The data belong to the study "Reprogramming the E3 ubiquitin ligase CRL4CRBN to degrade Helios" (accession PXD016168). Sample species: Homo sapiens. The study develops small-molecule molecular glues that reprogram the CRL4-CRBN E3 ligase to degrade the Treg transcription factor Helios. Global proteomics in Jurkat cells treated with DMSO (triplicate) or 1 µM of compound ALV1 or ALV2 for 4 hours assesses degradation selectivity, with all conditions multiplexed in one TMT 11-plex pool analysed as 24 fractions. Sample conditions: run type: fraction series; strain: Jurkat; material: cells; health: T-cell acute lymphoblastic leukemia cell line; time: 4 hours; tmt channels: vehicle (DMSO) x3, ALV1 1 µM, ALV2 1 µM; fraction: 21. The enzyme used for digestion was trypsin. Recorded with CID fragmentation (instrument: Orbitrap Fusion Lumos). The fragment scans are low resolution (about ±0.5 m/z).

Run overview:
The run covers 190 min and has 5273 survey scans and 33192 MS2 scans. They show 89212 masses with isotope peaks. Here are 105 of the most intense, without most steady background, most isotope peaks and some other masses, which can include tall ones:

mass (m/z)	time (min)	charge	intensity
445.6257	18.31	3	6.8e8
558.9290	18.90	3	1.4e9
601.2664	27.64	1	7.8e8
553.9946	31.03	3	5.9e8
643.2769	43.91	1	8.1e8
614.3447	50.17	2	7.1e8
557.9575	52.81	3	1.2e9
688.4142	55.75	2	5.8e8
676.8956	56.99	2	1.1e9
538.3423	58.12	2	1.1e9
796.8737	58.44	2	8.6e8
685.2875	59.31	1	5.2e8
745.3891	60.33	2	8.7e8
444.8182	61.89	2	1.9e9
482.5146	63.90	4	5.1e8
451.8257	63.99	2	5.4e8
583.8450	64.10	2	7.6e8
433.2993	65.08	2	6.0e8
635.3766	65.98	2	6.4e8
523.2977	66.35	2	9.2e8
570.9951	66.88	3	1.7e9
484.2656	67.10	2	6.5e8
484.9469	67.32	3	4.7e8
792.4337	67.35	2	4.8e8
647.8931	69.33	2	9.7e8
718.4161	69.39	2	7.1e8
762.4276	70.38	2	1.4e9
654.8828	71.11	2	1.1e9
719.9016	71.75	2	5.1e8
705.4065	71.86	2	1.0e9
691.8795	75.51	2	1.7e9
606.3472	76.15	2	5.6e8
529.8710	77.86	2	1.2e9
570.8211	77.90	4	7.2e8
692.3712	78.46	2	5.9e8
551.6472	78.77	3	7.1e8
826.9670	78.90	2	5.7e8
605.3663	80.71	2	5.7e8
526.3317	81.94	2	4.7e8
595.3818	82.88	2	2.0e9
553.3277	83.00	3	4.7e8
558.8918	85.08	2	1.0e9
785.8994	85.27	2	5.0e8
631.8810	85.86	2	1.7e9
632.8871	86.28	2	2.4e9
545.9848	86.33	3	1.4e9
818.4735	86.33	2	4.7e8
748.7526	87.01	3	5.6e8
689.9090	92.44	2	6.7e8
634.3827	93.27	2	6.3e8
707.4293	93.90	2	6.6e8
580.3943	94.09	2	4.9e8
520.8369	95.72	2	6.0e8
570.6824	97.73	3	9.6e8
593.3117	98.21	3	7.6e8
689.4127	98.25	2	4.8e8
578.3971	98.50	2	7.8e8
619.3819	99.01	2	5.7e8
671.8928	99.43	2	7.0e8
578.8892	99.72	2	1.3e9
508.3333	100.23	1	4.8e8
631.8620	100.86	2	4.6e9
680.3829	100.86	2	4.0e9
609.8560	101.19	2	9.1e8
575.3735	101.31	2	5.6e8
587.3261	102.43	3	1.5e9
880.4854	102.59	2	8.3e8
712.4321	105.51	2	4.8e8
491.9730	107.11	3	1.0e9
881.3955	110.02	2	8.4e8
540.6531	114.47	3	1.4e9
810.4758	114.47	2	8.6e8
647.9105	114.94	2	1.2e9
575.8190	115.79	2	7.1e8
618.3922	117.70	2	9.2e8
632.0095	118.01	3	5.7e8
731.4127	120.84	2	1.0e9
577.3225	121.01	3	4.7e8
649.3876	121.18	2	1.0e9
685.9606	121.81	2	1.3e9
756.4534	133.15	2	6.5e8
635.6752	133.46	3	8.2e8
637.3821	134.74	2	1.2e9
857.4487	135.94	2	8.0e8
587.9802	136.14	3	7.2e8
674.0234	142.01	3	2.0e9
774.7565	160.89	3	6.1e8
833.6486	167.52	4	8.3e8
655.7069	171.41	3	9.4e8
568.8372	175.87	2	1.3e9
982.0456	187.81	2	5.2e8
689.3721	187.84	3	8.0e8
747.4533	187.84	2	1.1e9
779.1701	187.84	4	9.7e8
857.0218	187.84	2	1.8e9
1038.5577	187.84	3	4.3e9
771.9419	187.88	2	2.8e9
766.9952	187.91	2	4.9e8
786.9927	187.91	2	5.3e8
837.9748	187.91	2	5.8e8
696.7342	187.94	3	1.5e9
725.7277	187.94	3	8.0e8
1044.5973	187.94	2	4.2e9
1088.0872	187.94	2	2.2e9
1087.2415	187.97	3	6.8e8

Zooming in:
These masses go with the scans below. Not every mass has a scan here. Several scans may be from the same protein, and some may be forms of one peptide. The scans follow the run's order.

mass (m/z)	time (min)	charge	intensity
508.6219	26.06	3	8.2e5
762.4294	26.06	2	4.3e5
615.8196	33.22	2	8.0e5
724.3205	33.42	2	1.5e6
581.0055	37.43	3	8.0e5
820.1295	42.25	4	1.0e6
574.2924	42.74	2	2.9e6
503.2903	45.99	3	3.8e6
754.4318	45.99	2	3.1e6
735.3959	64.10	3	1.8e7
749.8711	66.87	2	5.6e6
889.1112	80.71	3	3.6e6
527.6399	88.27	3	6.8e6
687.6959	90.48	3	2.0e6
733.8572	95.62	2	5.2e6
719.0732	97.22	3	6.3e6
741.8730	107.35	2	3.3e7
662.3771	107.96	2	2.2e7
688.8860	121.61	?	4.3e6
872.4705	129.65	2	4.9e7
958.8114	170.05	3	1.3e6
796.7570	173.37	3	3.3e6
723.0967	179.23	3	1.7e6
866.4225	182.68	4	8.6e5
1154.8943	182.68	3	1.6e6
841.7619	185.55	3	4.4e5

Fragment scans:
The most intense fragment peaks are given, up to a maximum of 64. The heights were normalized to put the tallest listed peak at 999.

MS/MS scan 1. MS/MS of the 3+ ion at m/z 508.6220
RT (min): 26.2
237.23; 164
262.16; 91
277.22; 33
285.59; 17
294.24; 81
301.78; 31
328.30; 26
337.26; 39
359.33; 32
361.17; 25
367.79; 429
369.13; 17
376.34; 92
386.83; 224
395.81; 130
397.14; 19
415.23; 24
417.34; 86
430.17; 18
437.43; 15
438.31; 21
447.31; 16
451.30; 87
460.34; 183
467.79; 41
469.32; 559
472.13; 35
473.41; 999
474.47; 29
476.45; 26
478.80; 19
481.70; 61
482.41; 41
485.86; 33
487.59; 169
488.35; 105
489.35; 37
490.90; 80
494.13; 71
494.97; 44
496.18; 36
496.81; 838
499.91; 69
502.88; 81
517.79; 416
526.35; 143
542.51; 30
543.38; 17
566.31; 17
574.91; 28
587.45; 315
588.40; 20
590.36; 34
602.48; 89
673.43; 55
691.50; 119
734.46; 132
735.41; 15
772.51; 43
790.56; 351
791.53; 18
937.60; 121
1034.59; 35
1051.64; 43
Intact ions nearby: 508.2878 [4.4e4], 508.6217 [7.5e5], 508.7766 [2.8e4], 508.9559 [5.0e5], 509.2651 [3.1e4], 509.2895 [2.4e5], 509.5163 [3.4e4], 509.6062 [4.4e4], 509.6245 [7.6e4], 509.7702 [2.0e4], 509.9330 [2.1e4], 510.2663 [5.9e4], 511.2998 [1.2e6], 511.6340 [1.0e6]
Putative peptide: (+229.16)-SATTTVM(+15.99)NPK(+229.16) (0.99)
From: Integrin beta-2 (ITGB2, P05107)
What each peak is: y2 = 473.41 | b7^2 = 469.32 | y4^2 = 367.79 | b6 = 790.56 | y3 = 587.45 | b6-18^2 = 386.83 | b7-18^2 = 460.34 | y2^2 = 237.23 | b8^2 = 526.35 | y4 = 734.46 | b6^2 = 395.81 | b7 = 937.60 | b5 = 691.50 | y1 = 376.34 | y5^2 = 417.34 | parent-18^3 = 502.88 | y3^2 = 294.24 | b5-18 = 673.43 | b6-18 = 772.51 | b8 = 1051.64 | y6^2 = 467.79 | b5-18^2 = 337.26 | b8-17 = 1034.59 | b4 = 590.36 | y1-17 = 359.33 | y2 iso1 = 474.47 | b9^2 = 574.91 | y3 iso1 = 588.40 | b6 iso1 = 791.53 | y4 iso1 = 735.41

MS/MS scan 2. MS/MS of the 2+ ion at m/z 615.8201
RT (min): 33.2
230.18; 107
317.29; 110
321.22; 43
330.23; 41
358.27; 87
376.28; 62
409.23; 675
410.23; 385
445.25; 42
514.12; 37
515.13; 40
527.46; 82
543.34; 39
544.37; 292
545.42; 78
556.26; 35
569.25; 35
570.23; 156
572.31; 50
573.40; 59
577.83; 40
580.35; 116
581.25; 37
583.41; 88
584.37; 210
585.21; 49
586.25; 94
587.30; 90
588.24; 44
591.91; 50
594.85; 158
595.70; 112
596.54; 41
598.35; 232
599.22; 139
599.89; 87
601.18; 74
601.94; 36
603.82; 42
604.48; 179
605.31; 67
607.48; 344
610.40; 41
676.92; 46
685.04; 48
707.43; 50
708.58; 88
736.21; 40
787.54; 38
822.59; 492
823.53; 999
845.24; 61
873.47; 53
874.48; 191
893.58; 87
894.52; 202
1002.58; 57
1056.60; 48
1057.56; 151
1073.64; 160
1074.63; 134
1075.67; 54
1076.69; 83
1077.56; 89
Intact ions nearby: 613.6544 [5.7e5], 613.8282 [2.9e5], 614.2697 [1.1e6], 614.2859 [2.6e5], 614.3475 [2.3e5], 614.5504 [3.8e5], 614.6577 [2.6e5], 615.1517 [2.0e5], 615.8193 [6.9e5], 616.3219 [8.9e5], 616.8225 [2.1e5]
Putative peptide: (+229.16)-QSVYDAYR (0.98)
From: DNA-binding protein RFX5 (RFX5, P48382)
What each peak is: y3 = 409.23 | b5 = 822.59 | b3 = 544.37 | b1 = 358.27 | b6 = 893.58 | b3-17 = 527.46 | b3 iso1 = 545.42 | y7 = 873.47 | b4 = 707.43 | b7 = 1056.60 | y2-17 = 321.22 | b2 = 445.25 | a1 = 330.23

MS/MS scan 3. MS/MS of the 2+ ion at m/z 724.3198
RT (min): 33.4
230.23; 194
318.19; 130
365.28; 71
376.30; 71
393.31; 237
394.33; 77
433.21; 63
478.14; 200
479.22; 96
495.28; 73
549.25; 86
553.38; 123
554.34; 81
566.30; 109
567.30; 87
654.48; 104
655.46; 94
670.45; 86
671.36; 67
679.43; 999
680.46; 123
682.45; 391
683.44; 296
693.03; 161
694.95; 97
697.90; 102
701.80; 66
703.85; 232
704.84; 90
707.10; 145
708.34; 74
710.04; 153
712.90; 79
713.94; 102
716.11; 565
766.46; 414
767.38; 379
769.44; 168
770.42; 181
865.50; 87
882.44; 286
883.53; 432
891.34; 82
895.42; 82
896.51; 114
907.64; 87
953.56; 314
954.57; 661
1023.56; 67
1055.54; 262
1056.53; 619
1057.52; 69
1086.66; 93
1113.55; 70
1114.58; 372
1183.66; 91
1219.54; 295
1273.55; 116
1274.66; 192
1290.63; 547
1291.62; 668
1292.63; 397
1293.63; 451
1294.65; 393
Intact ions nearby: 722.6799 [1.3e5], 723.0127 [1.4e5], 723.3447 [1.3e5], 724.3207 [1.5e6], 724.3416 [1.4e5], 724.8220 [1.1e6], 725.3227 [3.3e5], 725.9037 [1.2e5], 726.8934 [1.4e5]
Putative peptide: (+229.16)-YC(+57.02)ESLAC(+57.02)C(+57.02)R (0.99)
From: DNA-binding protein RFX5 (RFX5, P48382)
What each peak is: y5 = 679.43 | y6 = 766.46 | b3 = 682.45 | b6 = 953.56 | b5 = 882.44 | y8 = 1055.54 | b1 = 393.31 | b4 = 769.44 | y2-17 = 318.19 | b2 = 553.38 | y5 iso1 = 680.46 | b8 = 1273.55 | y4 = 566.30 | a3 = 654.48 | y7 = 895.42 | b1 iso1 = 394.33 | y3 = 495.28 | a1 = 365.28 | b7 = 1113.55

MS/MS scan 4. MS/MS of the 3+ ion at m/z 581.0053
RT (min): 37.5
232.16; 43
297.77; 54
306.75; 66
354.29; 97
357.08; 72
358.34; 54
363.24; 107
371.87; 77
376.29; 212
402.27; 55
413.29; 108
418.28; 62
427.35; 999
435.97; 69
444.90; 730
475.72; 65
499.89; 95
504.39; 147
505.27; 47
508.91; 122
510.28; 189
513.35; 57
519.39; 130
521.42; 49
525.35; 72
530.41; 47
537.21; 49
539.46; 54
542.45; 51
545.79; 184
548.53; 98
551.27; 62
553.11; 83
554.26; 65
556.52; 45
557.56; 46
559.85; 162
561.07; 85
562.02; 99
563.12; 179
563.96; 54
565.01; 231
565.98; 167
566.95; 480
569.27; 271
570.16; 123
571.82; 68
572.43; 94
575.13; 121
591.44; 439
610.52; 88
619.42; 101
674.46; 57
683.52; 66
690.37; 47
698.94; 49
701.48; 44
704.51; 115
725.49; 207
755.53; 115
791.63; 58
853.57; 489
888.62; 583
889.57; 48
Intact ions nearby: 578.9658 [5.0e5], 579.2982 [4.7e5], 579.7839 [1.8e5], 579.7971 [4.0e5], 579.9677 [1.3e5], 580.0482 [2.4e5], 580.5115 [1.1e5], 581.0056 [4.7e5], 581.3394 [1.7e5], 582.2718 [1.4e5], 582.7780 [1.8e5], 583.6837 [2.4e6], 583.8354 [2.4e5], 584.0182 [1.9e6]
Putative peptide: (+229.16)-SAHSLQPSISQK(+229.16) (0.99)
From: E3 ubiquitin-protein ligase RNF168 (RNF168, Q8IYW5)
What each peak is: b6^2 = 427.35 | y6^2 = 444.90 | y6 = 888.62 | b6 = 853.57 | b9-18^2 = 566.95 | y3 = 591.44 | y1 = 376.29 | b5 = 725.49 | y2 = 504.39 | b8^2 = 519.39 | y7^2 = 508.91 | parent-18^3 = 575.13 | y4 = 704.51 | b5^2 = 363.24 | b10^2 = 619.42 | y7-18^2 = 499.89 | b10-18^2 = 610.52 | b3 = 525.35 | b11^2 = 683.52 | b4^2 = 306.75 | y5 = 791.63 | y1-18 = 358.34 | y6 iso1 = 889.57 | y2 iso1 = 505.27

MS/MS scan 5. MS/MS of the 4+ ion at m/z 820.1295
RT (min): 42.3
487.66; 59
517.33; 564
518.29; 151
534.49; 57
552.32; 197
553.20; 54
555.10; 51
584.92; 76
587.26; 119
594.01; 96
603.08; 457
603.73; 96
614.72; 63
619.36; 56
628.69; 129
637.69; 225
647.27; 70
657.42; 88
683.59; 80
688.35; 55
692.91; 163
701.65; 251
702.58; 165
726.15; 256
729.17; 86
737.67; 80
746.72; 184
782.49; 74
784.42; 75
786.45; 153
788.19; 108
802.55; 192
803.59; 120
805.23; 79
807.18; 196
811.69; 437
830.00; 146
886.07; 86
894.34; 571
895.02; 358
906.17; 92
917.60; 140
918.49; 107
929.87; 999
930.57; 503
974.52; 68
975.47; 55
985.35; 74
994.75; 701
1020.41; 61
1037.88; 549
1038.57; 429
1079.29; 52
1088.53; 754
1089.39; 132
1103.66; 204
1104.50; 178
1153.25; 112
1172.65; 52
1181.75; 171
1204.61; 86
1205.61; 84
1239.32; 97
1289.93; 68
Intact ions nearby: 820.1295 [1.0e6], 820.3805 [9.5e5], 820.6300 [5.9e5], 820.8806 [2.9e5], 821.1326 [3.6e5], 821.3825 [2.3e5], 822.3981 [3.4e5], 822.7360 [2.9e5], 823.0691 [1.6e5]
Putative peptide: (+229.16)-GTEPSTDGETSEAESNYSVSEHHDTILR (0.99)
From: Deoxynucleotidyltransferase terminal-interacting protein 2 (DNTTIP2, Q5QJE6)
What each peak is: y16^2 = 929.87 | y15^2 = 894.34 | b3 = 517.33 | y18^2 = 1037.88 | b10^2 = 603.08 | y19^3 = 726.15 | b5 = 701.65 | b9 = 1103.66 | b6 = 802.55 | b9 iso1 = 1104.50 | b3 iso1 = 518.29 | b7 = 917.60 | b6 iso1 = 803.59 | y21^3 = 788.19 | y12^2 = 729.17 | b10 = 1204.61 | b6-18 = 784.42 | b8 = 974.52 | y19-18^2 = 1079.29

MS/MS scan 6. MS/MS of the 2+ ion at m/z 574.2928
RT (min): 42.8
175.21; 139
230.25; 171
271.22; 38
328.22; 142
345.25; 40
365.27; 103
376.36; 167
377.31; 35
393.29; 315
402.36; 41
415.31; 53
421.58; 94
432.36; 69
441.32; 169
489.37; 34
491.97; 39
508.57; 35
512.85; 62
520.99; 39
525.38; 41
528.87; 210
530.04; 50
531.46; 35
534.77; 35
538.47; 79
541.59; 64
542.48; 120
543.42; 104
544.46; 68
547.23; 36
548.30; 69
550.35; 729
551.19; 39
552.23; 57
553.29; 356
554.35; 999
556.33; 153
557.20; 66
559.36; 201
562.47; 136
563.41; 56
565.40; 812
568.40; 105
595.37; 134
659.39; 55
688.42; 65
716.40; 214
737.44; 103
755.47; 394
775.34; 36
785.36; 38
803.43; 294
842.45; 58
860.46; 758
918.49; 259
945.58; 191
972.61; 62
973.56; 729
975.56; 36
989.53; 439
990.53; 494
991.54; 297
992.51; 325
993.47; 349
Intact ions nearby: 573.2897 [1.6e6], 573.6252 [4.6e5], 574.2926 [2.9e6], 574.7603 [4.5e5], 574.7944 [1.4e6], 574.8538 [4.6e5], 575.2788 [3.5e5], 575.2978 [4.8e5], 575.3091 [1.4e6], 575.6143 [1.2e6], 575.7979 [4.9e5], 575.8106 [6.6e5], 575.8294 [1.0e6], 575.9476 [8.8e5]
Putative peptide: (+229.16)-YC(+57.02)YSGIR (0.60); (+229.16)-YC(+57.02)YSGLR (0.40)
Mass alone cannot separate the I and L versions.
From: DNA-binding protein RFX5 (RFX5, P48382) (or a close relative)
What each peak is (top candidate): parent-18^2 = 565.40 | b5 = 860.46 | b6 = 973.56 | y6 = 755.47 | b2 = 553.29 | b1 = 393.29 | b4 = 803.43 | b3 = 716.40 | a6 = 945.58 | y3-17 = 328.22 | y1 = 175.21 | y5 = 595.37 | y6-18 = 737.44 | a1 = 365.27 | y4 = 432.36 | a3 = 688.42 | b5-18 = 842.45 | y4-17 = 415.31 | a2 = 525.38 | y3 = 345.25 | b4-18 = 785.36 | y2-17 = 271.22

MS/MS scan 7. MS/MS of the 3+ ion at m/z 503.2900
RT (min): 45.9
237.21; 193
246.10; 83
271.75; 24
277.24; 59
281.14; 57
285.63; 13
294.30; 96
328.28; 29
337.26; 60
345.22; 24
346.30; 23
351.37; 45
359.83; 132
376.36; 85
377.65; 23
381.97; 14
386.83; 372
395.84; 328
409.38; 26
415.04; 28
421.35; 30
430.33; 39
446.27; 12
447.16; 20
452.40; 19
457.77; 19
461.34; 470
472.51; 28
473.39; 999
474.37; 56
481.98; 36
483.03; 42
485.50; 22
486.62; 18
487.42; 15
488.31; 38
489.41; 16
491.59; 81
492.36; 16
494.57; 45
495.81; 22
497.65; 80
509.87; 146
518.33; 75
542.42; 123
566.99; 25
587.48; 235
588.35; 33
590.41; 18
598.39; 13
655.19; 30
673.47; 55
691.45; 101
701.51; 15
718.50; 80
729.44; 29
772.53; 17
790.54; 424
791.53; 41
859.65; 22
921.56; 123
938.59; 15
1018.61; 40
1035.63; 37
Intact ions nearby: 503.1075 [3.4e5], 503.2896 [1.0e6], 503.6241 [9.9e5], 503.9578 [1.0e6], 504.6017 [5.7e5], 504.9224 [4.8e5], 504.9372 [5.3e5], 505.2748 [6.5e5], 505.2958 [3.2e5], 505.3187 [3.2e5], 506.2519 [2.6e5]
Against scan 1, the neutral mass is about 16.00 Da lighter. Recurring here: scan 1's b5, b6, b6^2, y1, y2, y2^2, y3 and y3^2. Shifted by that mass, divided by the ion's charge: that scan's b7 to 921.56, b8 to 1035.63, b8^2 to 518.33, b9^2 to 566.99, y4 to 718.50.
Putative peptide: (+229.16)-SATTTVMNPK(+229.16) (0.99)
From: Integrin beta-2 (ITGB2, P05107)
What each peak is: y2 = 473.39 | a3 or b7^2 = 461.34 | b6 = 790.54 | b6-18^2 = 386.83 | b6^2 = 395.84 | y3 = 587.48 | y2^2 = 237.21 | y4^2 = 359.83 | b7 = 921.56 | b5 = 691.45 | y3^2 = 294.30 | y1 = 376.36 | y4 = 718.50 | b8^2 = 518.33 | b5-18^2 = 337.26 | y2 iso1 = 474.37 | b5-18 = 673.47 | b6 iso1 = 791.53 | b8-17 = 1018.61 | b8 = 1035.63 | y3 iso1 = 588.35 | y5^2 = 409.38 | b9^2 = 566.99 | b4 = 590.41

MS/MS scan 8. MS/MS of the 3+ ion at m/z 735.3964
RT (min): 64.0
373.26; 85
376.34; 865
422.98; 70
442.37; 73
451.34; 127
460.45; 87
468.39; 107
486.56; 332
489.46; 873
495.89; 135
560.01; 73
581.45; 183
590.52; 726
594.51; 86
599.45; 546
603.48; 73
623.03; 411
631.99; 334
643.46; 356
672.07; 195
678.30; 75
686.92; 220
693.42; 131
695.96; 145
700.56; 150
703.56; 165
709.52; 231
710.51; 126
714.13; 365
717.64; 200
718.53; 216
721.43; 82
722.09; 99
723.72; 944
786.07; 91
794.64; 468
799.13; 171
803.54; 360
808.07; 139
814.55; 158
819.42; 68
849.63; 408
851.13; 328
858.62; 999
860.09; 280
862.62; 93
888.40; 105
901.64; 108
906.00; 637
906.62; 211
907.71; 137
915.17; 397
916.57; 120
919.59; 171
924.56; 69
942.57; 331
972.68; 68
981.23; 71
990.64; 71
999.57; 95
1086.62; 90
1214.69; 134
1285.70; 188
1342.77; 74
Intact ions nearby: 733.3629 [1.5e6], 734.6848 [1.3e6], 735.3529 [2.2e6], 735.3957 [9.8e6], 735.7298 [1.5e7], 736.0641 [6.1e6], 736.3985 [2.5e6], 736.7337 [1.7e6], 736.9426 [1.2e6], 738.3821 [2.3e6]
Putative peptide: TAAELLQSQGSQAGGSQTLK(+229.16) (0.99)
From: Septin-6 (SEPTIN6, Q14141)
What each peak is: b18^2 = 858.62 | y2 = 489.46 | y1 = 376.34 | y3 = 590.52 | b19-18^2 = 906.00 | b6 = 599.45 | b18-18^2 = 849.63 | b19^2 = 915.17 | y14^2 = 803.54 | b13^2 = 643.46 | y11^2 = 631.99 | b9 = 942.57 | y15^2 = 860.09 | b7-18 = 709.52 | y12-18^2 = 686.92 | y4 = 718.53 | b14^2 = 672.07 | b13 = 1285.70 | b6-18 = 581.45 | y7 = 919.59 | b17-18^2 = 799.13 | b8 = 814.55 | b15^2 or y4-18 = 700.56 | y12^2 = 695.96 | b17^2 = 808.07 | y8^2 = 495.89 | b12 = 1214.69 | b7-18 iso1 = 710.51 | y16^2 = 916.57 | y7-18 = 901.64 | b5-18 = 468.39 | b10 = 999.57 | y6 = 862.62 | b11 = 1086.62 | y7^2 = 460.45 | y10-18^2 = 594.51 | b4 = 373.26 | b14 = 1342.77 | y9^2 = 560.01 | y10^2 = 603.48 | y17^2 = 981.23 | y8 = 990.64 | b9-18 = 924.56

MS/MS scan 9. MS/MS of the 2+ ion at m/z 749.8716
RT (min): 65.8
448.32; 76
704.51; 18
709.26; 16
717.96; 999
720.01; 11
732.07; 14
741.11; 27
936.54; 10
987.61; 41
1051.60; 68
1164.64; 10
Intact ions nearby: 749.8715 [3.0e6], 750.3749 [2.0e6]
Putative peptide: (+229.16)-AAM(+15.99)GNFVDLC(+57.02)R (0.90)
From: tRNA (uracil-5-)-methyltransferase homolog A (TRMT2A, Q8IZ69)
What each peak is: y3 = 448.32 | b8 = 1051.60 | parent-18^2 = 741.11 | b9 = 1164.64 | b7 = 936.54

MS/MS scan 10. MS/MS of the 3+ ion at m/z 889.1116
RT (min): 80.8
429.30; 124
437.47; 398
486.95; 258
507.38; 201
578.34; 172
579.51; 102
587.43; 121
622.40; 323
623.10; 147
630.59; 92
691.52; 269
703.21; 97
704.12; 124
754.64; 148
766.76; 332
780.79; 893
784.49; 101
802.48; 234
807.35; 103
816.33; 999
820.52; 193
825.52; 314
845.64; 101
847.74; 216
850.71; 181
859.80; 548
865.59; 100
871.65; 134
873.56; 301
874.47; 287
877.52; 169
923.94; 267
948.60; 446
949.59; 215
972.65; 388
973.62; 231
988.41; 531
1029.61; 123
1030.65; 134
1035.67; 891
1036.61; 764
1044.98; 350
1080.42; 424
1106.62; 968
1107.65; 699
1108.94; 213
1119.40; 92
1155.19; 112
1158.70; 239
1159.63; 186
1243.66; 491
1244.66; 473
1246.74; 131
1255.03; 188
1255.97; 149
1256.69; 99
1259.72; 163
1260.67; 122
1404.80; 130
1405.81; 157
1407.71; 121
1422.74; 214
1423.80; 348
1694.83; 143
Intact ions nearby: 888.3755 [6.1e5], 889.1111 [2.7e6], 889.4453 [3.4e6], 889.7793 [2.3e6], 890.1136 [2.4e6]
Putative peptide: (+229.16)-QASASQAVGETYHASGAELAGFQR (0.99)
From: Sterol regulatory element-binding protein 2 (SREBF2, Q12772)
What each peak is: b14^2 = 816.33 | y11 = 1106.62 | b13^2 = 780.79 | y10 = 1035.67 | y11 iso1 = 1107.65 | b15^2 = 859.80 | b18^2 = 988.41 | y12 = 1243.66 | y12 iso1 = 1244.66 | y9 = 948.60 | b20^2 = 1080.42 | b7^2 = 437.47 | b8 = 972.65 | b19^2 = 1044.98 | y12^2 or y18^3 = 622.40 | b7 = 873.56 | y6 = 691.52 | b8^2 = 486.95 | b10 = 1158.70 | b6 = 802.48 | b8 iso1 = 973.62 | y16^2 = 847.74 | y9 iso1 = 949.59 | b12 = 1422.74 | b21^2 = 1108.94 | y4 = 507.38 | y7 = 820.52 | b10 iso1 = 1159.63 | b15-18^2 = 850.71 | y5 = 578.34 | b11 = 1259.72 | b12-17 = 1405.81 | y14^2 = 754.64 | b12-18 = 1404.80 | b2 = 429.30 | y13^2 = 704.12 | b9 = 1029.61 | b11 iso1 = 1260.67 | b4 = 587.43 | b6-18 = 784.49 | y22^2 = 1119.40 | b11^2 = 630.59

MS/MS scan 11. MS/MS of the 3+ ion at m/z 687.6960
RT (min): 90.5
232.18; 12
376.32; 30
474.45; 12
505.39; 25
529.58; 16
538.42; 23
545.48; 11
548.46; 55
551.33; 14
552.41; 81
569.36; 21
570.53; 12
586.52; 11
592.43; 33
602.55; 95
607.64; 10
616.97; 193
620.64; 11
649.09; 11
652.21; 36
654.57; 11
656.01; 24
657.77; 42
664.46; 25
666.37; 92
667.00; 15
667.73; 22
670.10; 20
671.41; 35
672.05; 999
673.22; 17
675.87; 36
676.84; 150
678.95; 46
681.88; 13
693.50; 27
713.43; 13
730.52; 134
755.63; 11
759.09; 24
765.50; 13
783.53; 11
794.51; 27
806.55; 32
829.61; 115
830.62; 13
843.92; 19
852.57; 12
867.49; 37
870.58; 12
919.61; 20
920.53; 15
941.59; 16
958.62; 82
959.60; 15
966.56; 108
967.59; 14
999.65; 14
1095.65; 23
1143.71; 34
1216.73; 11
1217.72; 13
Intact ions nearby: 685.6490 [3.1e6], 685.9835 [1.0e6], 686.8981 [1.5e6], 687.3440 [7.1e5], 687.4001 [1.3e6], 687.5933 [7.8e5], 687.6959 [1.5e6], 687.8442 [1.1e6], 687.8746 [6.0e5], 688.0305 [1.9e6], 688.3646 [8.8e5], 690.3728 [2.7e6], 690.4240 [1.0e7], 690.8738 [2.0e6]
Putative peptide: (+229.16)-YWSSNVHEVQGAVLSR (0.99)
From: Oxysterol-binding protein-related protein 7 (OSBPL7, Q9BZF2)
What each peak is: b8^2 = 616.97 | y7 = 730.52 | y8 = 829.61 | b6 = 966.56 | y6 = 602.55 | b3 or b9^2 = 666.37 | y9 = 958.62 | b7^2 = 552.41 | y10^2 = 548.46 | b5 = 867.49 | b12^2 = 794.51 | b11^2 = 759.09 | y10 = 1095.65 | y9 iso1 = 959.60 | b6 iso1 = 967.59 | y8 iso1 = 830.62

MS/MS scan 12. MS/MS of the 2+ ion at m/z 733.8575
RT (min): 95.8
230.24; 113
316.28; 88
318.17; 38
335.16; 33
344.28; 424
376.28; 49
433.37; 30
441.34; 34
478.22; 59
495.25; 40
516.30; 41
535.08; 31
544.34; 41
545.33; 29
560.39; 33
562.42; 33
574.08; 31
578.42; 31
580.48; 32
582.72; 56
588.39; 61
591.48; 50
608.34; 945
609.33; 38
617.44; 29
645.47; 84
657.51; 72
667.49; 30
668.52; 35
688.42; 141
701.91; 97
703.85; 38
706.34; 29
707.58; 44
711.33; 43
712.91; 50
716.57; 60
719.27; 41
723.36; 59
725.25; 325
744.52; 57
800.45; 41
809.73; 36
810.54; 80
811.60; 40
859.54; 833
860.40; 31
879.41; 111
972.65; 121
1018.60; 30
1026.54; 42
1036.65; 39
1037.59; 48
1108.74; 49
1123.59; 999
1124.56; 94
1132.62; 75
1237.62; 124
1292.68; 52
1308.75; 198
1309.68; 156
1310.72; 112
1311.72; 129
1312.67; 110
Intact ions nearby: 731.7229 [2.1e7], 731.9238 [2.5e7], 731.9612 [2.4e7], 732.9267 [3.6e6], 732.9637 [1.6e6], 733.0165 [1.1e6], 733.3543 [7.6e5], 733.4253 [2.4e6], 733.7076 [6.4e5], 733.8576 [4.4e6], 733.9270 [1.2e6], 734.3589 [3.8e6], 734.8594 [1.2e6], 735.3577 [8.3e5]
Putative peptide: (+229.16)-NPFGVDIC(+57.02)C(+57.02)R (0.99)
From: Carbohydrate sulfotransferase 11 (CHST11, Q9NPF2)
What each peak is: y9 = 1123.59 | y4 = 608.34 | b6 = 859.54 | b1 = 344.28 | parent-18^2 = 725.25 | b7 = 972.65 | y7 = 879.41 | y9 iso1 = 1124.56 | a1 = 316.28 | b4 = 645.47 | b8 = 1132.62 | b3 = 588.39 | a5 = 716.57 | y5 = 723.36 | y3-17 = 478.22 | b5 = 744.52 | b9 = 1292.68 | y8 = 1026.54 | y3 = 495.25 | y4 iso1 = 609.33 | y2-17 = 318.17 | b2 = 441.34 | y9^2 = 562.42 | a3 = 560.39 | y2 = 335.16 | b6 iso1 = 860.40 | a4 = 617.44 | y5-17 = 706.34

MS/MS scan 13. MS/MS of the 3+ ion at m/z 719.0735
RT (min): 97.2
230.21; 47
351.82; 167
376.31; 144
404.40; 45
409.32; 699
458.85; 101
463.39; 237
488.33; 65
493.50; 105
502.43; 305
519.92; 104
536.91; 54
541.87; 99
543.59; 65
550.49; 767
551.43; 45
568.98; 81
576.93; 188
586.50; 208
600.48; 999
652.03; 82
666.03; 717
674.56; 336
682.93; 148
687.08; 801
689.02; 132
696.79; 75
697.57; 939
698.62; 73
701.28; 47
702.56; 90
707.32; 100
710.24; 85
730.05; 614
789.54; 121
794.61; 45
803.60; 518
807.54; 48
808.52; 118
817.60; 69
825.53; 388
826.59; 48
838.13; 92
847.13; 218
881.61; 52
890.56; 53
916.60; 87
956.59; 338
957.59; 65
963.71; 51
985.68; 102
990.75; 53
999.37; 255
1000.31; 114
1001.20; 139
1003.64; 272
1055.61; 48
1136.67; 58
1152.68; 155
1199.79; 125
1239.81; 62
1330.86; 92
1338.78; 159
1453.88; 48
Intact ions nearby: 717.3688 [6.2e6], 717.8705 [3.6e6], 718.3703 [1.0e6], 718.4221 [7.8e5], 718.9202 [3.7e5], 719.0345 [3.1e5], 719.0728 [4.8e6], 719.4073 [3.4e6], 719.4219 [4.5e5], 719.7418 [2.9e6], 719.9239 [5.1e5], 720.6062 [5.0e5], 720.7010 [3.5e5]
Putative peptide: (+229.16)-K(+229.16)DDVSPVMQFSSK(+229.16) (0.99)
From: Protein-associating with the carboxyl-terminal domain of ezrin (SCYL3, Q8IZE3)
What each peak is: b7^2 = 600.48 | y4 = 697.57 | y3 = 550.49 | b8^2 = 666.03 | b3^2 = 409.32 | b9^2 = 730.05 | b10^2 = 803.60 | y5 = 825.53 | y6 = 956.59 | a2 = 674.56 | b5^2 = 502.43 | b5 = 1003.64 | y2 = 463.39 | b11^2 = 847.13 | y8^2 = 576.93 | b2^2 = 351.82 | y10 = 1338.78 | y8 = 1152.68 | y1 = 376.31 | b7 = 1199.79 | a3 = 789.54 | y5-17 = 808.52 | b5-18 = 985.68 | b4^2 = 458.85 | b6-18^2 = 541.87 | b11-18^2 = 838.13 | b8 = 1330.86 | b2 = 702.56 | b4 = 916.60 | y4 iso1 = 698.62 | b3 = 817.60 | y6 iso1 = 957.59 | y9 = 1239.81 | b12^2 = 890.56 | b12-18^2 = 881.61 | y11 = 1453.88 | y5 iso1 = 826.59 | y7 = 1055.61 | y5-18 = 807.54 | y3 iso1 = 551.43 | b10-18^2 = 794.61

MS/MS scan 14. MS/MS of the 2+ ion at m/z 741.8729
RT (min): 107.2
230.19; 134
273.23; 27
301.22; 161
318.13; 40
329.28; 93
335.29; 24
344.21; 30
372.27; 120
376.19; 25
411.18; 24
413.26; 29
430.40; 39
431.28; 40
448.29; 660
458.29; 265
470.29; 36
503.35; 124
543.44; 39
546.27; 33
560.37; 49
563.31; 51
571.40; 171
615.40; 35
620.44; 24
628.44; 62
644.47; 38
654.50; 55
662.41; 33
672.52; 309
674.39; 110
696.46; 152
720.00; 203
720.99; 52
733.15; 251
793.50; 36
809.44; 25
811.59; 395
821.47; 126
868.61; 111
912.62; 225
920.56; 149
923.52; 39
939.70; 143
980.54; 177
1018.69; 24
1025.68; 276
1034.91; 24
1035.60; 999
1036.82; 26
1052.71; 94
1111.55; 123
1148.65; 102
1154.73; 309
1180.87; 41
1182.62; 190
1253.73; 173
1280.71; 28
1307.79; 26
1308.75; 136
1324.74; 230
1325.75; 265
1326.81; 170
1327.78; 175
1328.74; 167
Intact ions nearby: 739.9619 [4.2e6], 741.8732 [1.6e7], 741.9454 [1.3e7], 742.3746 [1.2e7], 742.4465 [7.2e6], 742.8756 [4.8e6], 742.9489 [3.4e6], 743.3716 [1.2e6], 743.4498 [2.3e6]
Relative to scan 9, the neutral mass is about 16.00 Da lighter. The peaks in common include that scan's y3. Shifted by that mass: that scan's b7 to 920.56, b8 to 1035.60, b9 to 1148.65.
Putative peptide: (+229.16)-AAMGNFVDLC(+57.02)R (0.99)
From: tRNA (uracil-5-)-methyltransferase homolog A (TRMT2A, Q8IZ69)
What each peak is: b8 = 1035.60 | y3 = 448.29 | parent-18^2 = 733.15 | y10 = 1182.62 | y8 = 980.54 | b1 = 301.22 | b7 = 920.56 | b10 = 1308.75 | b6 = 821.47 | b3 = 503.35 | y9 = 1111.55 | b2 = 372.27 | b5 = 674.39 | b9 = 1148.65 | y4 = 563.31 | b4 = 560.37 | y3-17 = 431.28 | y2-17 = 318.13 | y3-18 = 430.40 | y7 = 923.52 | y5-18 = 644.47 | a6 = 793.50 | y4-17 = 546.27 | y5 = 662.41 | a2 = 344.21 | a10 = 1280.71 | a1 = 273.23 | y6 = 809.44 | b8-17 = 1018.69 | y2 = 335.29

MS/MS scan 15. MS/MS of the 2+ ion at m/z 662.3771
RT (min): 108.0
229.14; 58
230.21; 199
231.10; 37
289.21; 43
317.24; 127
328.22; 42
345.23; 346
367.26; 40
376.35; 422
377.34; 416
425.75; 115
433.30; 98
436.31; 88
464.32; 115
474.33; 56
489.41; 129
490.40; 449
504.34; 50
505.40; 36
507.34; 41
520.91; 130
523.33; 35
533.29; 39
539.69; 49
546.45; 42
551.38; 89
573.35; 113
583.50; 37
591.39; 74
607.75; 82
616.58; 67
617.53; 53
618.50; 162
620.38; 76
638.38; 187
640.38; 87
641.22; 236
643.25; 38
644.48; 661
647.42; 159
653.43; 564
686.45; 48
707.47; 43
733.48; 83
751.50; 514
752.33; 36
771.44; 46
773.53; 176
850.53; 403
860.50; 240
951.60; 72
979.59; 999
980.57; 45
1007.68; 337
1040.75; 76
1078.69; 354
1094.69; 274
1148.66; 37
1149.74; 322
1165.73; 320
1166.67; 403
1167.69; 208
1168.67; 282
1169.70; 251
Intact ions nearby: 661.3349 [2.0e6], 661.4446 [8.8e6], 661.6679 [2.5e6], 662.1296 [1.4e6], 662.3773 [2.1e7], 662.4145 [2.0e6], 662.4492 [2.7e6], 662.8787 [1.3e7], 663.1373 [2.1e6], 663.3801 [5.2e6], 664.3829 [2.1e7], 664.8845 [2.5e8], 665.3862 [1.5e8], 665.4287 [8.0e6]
Putative peptide: (+229.16)-SFSSIVEVAR (0.99)
From: DNA-binding protein RFX5 (RFX5, P48382)
What each peak is: b7 = 979.59 | parent-18^2 = 653.43 | b5 = 751.50 | b6 = 850.53 | b8 = 1078.69 | y3 = 345.23 | y9 = 1007.68 | b9 = 1149.74 | y8 = 860.50 | b4 = 638.38 | y7 = 773.53 | b1 = 317.24 | b2 = 464.32 | y5 = 573.35 | b3 = 551.38 | a2 = 436.31 | b5-18 = 733.48 | b4-18 = 620.38 | a7 = 951.60 | y2-17 = 229.14 | y4 = 474.33 | y9^2 = 504.34 | y6 = 686.45 | b7 iso1 = 980.57 | a1 = 289.21 | y3-17 = 328.22 | b3-18 = 533.29 | b5 iso1 = 752.33 | a3 = 523.33

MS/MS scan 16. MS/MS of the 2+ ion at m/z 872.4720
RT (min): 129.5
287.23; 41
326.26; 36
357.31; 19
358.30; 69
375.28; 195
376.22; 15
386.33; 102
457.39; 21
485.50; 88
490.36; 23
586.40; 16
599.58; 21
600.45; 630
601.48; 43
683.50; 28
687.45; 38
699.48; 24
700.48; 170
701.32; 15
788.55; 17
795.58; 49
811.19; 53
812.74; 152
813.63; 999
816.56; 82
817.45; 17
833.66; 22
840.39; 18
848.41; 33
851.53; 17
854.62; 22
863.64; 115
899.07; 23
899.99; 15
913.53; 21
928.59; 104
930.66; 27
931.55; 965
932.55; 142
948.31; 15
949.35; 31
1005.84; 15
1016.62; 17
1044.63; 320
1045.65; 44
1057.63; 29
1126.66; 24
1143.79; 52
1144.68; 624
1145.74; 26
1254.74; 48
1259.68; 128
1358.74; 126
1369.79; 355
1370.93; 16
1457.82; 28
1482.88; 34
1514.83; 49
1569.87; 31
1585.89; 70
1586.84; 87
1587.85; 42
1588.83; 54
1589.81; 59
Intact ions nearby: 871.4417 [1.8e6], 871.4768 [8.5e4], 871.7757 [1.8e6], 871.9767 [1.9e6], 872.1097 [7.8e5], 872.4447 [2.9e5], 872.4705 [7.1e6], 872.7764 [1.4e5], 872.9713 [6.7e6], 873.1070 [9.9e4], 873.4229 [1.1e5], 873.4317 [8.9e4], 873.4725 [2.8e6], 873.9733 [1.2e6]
Putative peptide: (+229.16)-GEGPEVDMNLPK(+229.16) (0.55)
From: Neuroblast differentiation-associated protein AHNAK (AHNAK, Q09666), if the peptide is right
What each peak is: y5-18 = 813.63 | b8 = 1044.63 | y4 = 700.48 | parent-18^2 = 863.64 | y6-18 = 928.59 | y1-18 = 358.30 | b1 = 287.23 | y4-17 = 683.50 | y11 = 1457.82 | b5 = 699.48 | b7 = 913.53 | y3 = 586.40 | y4 iso1 = 701.32

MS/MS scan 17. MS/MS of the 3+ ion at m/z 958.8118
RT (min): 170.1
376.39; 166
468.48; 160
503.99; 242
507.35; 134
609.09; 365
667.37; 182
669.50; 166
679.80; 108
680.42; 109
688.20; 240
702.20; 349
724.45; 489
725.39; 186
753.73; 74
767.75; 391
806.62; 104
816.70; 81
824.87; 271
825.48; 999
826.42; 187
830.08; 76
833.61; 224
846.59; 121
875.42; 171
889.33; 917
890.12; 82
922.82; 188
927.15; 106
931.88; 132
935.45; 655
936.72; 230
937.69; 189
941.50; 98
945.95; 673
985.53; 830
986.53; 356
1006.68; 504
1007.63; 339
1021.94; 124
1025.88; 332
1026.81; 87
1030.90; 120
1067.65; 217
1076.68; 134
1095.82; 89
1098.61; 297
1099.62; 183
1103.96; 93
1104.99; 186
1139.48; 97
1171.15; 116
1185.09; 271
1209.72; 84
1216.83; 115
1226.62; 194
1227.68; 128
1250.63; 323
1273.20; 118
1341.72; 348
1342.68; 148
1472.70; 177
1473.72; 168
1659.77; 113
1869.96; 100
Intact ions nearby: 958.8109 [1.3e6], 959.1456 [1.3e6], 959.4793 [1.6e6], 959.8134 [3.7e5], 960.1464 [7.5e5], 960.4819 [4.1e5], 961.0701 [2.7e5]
Putative peptide: (+229.16)-TPLQHEAPLWMDQLC(+57.02)TGC(+57.02)MK(+229.16) (0.99)
From: 5'-nucleotidase domain-containing protein 2 (NT5DC2, Q9H857)
What each peak is: y5 = 825.48 | b13^2 = 889.33 | y6 = 985.53 | b14^2 = 945.95 | b7 = 1006.68 | y4 = 724.45 | b11^2 = 767.75 | b9^2 = 609.09 | y6 iso1 = 986.53 | b10^2 = 702.20 | y9 = 1341.72 | b7 iso1 = 1007.63 | b15^2 = 1025.88 | y7 = 1098.61 | b12^2 = 824.87 | b7^2 = 503.99 | b14-18^2 = 936.72 | y8 = 1226.62 | y5 iso1 = 826.42 | y4 iso1 = 725.39 | b17^2 = 1104.99 | y7 iso1 = 1099.62 | y3 = 667.37 | y10 = 1472.70 | y10 iso1 = 1473.72 | y1 = 376.39 | b4 = 669.50 | b6^2 = 468.48 | y9 iso1 = 1342.68 | y2 = 507.35 | y8 iso1 = 1227.68 | b9 = 1216.83 | b5 = 806.62 | b17-18^2 = 1095.82 | y8-17 = 1209.72 | y18^3 or b12-17^2 = 816.70 | y11^2 = 830.08

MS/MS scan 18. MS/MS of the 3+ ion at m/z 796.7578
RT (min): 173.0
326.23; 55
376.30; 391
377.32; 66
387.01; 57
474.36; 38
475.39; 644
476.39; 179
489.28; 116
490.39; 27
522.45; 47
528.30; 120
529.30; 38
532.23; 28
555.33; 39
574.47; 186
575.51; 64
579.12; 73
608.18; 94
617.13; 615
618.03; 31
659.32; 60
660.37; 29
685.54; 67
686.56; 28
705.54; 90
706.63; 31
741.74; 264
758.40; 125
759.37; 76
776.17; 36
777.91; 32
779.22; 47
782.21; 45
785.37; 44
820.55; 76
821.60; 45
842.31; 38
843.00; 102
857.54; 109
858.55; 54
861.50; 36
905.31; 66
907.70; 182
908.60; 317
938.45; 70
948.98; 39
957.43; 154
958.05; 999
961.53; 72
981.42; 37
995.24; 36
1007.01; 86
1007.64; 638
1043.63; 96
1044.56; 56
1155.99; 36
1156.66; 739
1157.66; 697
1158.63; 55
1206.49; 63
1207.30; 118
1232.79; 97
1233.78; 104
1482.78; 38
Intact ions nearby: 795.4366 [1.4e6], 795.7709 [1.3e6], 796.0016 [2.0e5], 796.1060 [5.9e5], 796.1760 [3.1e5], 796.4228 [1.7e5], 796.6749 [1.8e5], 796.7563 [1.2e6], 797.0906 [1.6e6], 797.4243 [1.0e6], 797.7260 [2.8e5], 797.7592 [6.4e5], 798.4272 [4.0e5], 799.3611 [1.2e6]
Putative peptide: (+229.16)-C(+57.02)VPVNEDIPEVSDMVVK(+229.16) (0.99)
From: Rab5 GDP/GTP exchange factor (RABGEF1, Q9UJ41)
What each peak is: b8 = 1156.66 | y2 = 475.39 | y9^2 = 617.13 | y1 = 376.30 | b11^2 = 741.74 | y3 = 574.47 | y6 = 907.70 | y2 iso1 = 476.39 | b15^2 = 957.43 | b2 = 489.28 | y9 = 1232.79 | b7 = 1043.63 | y9-18^2 = 608.18 | y4 = 705.54 | b16^2 = 1007.01 | y5 = 820.55 | b8^2 = 579.12 | b4 = 685.54 | y1 iso1 = 377.32 | y3 iso1 = 575.51 | b7 iso1 = 1044.56 | y5 iso1 = 821.60 | y4 iso1 = 706.63 | b4 iso1 = 686.56 | b2 iso1 = 490.39

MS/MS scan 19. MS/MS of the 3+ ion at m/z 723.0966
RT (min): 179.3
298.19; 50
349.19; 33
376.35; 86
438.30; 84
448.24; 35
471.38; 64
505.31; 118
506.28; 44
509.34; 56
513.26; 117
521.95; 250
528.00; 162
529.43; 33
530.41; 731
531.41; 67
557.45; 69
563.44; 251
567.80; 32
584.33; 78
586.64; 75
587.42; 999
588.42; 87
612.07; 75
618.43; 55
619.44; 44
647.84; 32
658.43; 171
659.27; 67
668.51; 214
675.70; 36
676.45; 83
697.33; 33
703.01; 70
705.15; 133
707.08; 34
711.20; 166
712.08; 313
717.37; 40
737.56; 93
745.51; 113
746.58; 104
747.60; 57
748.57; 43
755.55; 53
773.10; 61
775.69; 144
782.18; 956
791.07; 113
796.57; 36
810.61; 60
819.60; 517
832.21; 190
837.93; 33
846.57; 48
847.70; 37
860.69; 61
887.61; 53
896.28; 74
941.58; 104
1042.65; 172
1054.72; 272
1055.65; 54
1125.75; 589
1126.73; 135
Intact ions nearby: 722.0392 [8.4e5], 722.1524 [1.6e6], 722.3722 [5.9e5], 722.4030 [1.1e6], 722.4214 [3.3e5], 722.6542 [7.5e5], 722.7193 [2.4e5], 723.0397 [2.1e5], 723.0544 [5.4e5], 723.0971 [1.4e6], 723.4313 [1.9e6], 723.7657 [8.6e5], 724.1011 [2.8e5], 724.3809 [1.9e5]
Putative peptide: (+229.16)-VLLAEEGIAPLSSAGPGK(+229.16) (0.99)
From: Forkhead box protein M1 (FOXM1, Q08050)
What each peak is: y4 = 587.42 | b14-18^2 = 782.18 | y3 = 530.41 | b9 = 1125.75 | b15^2 = 819.60 | b12^2 = 712.08 | b8 = 1054.72 | b9^2 = 563.44 | y9^2 = 521.95 | b11^2 = 668.51 | y9 = 1042.65 | y5 = 658.43 | b8^2 = 528.00 | b9 iso1 = 1126.73 | b14^2 = 791.07 | y6 = 745.51 | b7 = 941.58 | b5-18 = 737.56 | y4 iso1 = 588.42 | y1 = 376.35 | b10^2 = 612.07 | b12-18^2 = 703.01 | y10^2 = 557.45 | y3 iso1 = 531.41 | y5 iso1 = 659.27 | b8 iso1 = 1055.65 | b17-18^2 = 887.61 | b5 = 755.55 | y13^2 = 707.08

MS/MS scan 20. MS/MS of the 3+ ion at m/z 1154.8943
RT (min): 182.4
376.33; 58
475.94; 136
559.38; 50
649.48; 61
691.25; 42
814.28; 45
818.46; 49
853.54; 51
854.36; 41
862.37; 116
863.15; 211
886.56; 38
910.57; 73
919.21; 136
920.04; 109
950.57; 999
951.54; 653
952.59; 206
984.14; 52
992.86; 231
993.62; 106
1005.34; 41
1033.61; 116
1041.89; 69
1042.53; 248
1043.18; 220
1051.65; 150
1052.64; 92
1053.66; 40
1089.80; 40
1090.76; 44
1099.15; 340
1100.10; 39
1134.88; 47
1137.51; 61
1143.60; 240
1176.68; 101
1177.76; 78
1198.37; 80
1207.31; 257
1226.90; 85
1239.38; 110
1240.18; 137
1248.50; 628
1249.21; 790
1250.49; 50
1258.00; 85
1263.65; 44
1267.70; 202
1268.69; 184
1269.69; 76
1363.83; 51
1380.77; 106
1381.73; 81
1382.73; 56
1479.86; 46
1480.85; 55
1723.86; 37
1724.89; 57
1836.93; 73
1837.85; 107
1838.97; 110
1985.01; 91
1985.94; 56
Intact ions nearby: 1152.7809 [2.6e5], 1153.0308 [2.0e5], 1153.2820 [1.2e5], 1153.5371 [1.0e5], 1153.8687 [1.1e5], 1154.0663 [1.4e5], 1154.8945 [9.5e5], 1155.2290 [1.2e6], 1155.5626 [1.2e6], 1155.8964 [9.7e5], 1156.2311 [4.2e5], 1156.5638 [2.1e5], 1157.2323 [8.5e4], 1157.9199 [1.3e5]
Putative peptide: (+229.16)-ESLSGDTGSLSC(+57.02)DNALFVIDTTPGM(+15.99)SADK(+229.16) (0.99)
From: Deoxynucleotidyltransferase terminal-interacting protein 2 (DNTTIP2, Q5QJE6)
What each peak is: y7 = 950.57 | y7 iso1 = 951.54 | b22-18^2 = 1248.50 | b17^2 = 992.86 | y10 = 1267.70 | y10 iso1 = 1268.69 | y8 = 1051.65 | y7^2 = 475.94 | b16^2 = 919.21 | b15^2 = 862.37 | y11 = 1380.77 | b10 = 1176.68 | y8 iso1 = 1052.64 | y11 iso1 = 1381.73 | b10 iso1 = 1177.76 | b16 = 1836.93 | y4 = 649.48 | y1 = 376.33 | y11-17 = 1363.83 | y6 = 853.54 | b3 = 559.38 | b6 = 818.46 | y12 = 1479.86 | y13^2 = 814.28 | b11 = 1263.65 | y11^2 = 691.25 | b19-18^2 = 1089.80 | b15 = 1723.86

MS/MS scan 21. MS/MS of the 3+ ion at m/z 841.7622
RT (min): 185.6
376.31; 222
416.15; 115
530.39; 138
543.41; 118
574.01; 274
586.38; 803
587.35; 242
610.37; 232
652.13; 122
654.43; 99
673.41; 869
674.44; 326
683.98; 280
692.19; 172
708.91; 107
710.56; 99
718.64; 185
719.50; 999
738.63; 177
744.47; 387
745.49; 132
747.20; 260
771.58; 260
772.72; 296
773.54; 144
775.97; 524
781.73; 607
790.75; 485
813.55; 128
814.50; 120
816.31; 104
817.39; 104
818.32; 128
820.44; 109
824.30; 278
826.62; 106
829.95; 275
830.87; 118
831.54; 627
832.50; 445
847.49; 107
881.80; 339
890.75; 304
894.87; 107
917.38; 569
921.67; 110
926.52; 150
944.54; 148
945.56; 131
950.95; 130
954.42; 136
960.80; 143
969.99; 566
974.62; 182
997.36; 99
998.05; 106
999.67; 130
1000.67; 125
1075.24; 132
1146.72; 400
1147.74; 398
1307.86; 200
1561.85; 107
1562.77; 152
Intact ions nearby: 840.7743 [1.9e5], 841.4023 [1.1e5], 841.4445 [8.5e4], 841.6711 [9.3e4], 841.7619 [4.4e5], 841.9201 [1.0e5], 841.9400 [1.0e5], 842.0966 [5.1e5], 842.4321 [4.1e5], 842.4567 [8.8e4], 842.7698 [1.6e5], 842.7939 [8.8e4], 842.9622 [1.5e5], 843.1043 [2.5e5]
Putative peptide: (+229.16)-LSIDINNFC(+57.02)EGSISASPLNSR (0.99)
From: E3 ubiquitin-protein ligase RNF168 (RNF168, Q8IYW5)
What each peak is: y6 = 673.41 | y5 = 586.38 | y8 = 831.54 | b12-18^2 = 781.73 | b12^2 = 790.75 | b8 = 1146.72 | y7 = 744.47 | b14-18^2 = 881.80 | y6 iso1 = 674.44 | b14^2 = 890.75 | b8^2 = 574.01 | b5 = 771.58 | b11^2 = 747.20 | y5 iso1 = 587.35 | y3 = 376.31 | b10^2 = 718.64 | b12-17 = 1562.77 | y9 = 944.54 | y7 iso1 = 745.49 | b7 = 999.67 | y8-18 = 813.55 | b3 = 543.41 | b12-18 = 1561.85

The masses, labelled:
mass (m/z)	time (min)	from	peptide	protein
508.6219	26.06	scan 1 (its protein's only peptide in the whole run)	(+229.16)-SATTTVM(+15.99)NPK(+229.16)	ITGB2 (rests on one peptide)
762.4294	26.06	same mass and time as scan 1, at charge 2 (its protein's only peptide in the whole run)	(+229.16)-SATTTVM(+15.99)NPK(+229.16)	ITGB2 (rests on one peptide)
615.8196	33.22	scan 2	(+229.16)-QSVYDAYR	RFX5
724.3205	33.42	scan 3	(+229.16)-YC(+57.02)ESLAC(+57.02)C(+57.02)R	RFX5
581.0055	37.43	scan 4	(+229.16)-SAHSLQPSISQK(+229.16)	RNF168
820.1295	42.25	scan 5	(+229.16)-GTEPSTDGETSEAESNYSVSEHHDTILR	DNTTIP2
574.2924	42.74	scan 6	(+229.16)-YC(+57.02)YSGIR (I or L uncertain)	RFX5 (or a close relative)
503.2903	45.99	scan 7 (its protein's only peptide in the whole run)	(+229.16)-SATTTVMNPK(+229.16)	ITGB2 (rests on one peptide)
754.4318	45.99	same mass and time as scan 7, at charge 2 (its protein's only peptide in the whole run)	(+229.16)-SATTTVMNPK(+229.16)	ITGB2 (rests on one peptide)
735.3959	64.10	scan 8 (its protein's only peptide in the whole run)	TAAELLQSQGSQAGGSQTLK(+229.16)	SEPTIN6 (rests on one peptide)
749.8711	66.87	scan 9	(+229.16)-AAM(+15.99)GNFVDLC(+57.02)R	TRMT2A
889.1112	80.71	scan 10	(+229.16)-QASASQAVGETYHASGAELAGFQR	SREBF2
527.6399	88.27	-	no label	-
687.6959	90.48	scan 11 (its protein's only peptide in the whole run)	(+229.16)-YWSSNVHEVQGAVLSR	OSBPL7 (rests on one peptide)
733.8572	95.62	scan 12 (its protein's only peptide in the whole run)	(+229.16)-NPFGVDIC(+57.02)C(+57.02)R	CHST11 (rests on one peptide)
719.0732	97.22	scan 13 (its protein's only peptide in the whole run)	(+229.16)-K(+229.16)DDVSPVMQFSSK(+229.16)	SCYL3 (rests on one peptide)
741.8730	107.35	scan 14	(+229.16)-AAMGNFVDLC(+57.02)R	TRMT2A
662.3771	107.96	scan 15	(+229.16)-SFSSIVEVAR	RFX5
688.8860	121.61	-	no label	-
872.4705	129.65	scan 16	(+229.16)-GEGPEVDMNLPK(+229.16) (uncertain)	AHNAK, if the peptide is right
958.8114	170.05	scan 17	(+229.16)-TPLQHEAPLWMDQLC(+57.02)TGC(+57.02)MK(+229.16)	NT5DC2
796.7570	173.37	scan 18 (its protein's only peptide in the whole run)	(+229.16)-C(+57.02)VPVNEDIPEVSDMVVK(+229.16)	RABGEF1 (rests on one peptide)
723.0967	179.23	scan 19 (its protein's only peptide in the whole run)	(+229.16)-VLLAEEGIAPLSSAGPGK(+229.16)	FOXM1 (rests on one peptide)
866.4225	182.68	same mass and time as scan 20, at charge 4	(+229.16)-ESLSGDTGSLSC(+57.02)DNALFVIDTTPGM(+15.99)SADK(+229.16)	DNTTIP2
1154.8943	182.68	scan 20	(+229.16)-ESLSGDTGSLSC(+57.02)DNALFVIDTTPGM(+15.99)SADK(+229.16)	DNTTIP2
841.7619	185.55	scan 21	(+229.16)-LSIDINNFC(+57.02)EGSISASPLNSR	RNF168

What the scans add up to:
- Scans 2, 3, 6 and 15: 4 peptides of DNA-binding protein RFX5 (RFX5, P48382). These scans cover residues 111-118, 120-128, 159-165 and 219-228 of its 616 residues. 1 of the peptides could also come from a close relative.
- Scans 4 and 21: 2 peptides of E3 ubiquitin-protein ligase RNF168 (RNF168, Q8IYW5). These scans cover residues 182-202 and 549-560 of its 571 residues.
- Scans 5 and 20: 2 peptides of Deoxynucleotidyltransferase terminal-interacting protein 2 (DNTTIP2, Q5QJE6). These scans cover residues 78-105 and 473-501 of its 756 residues.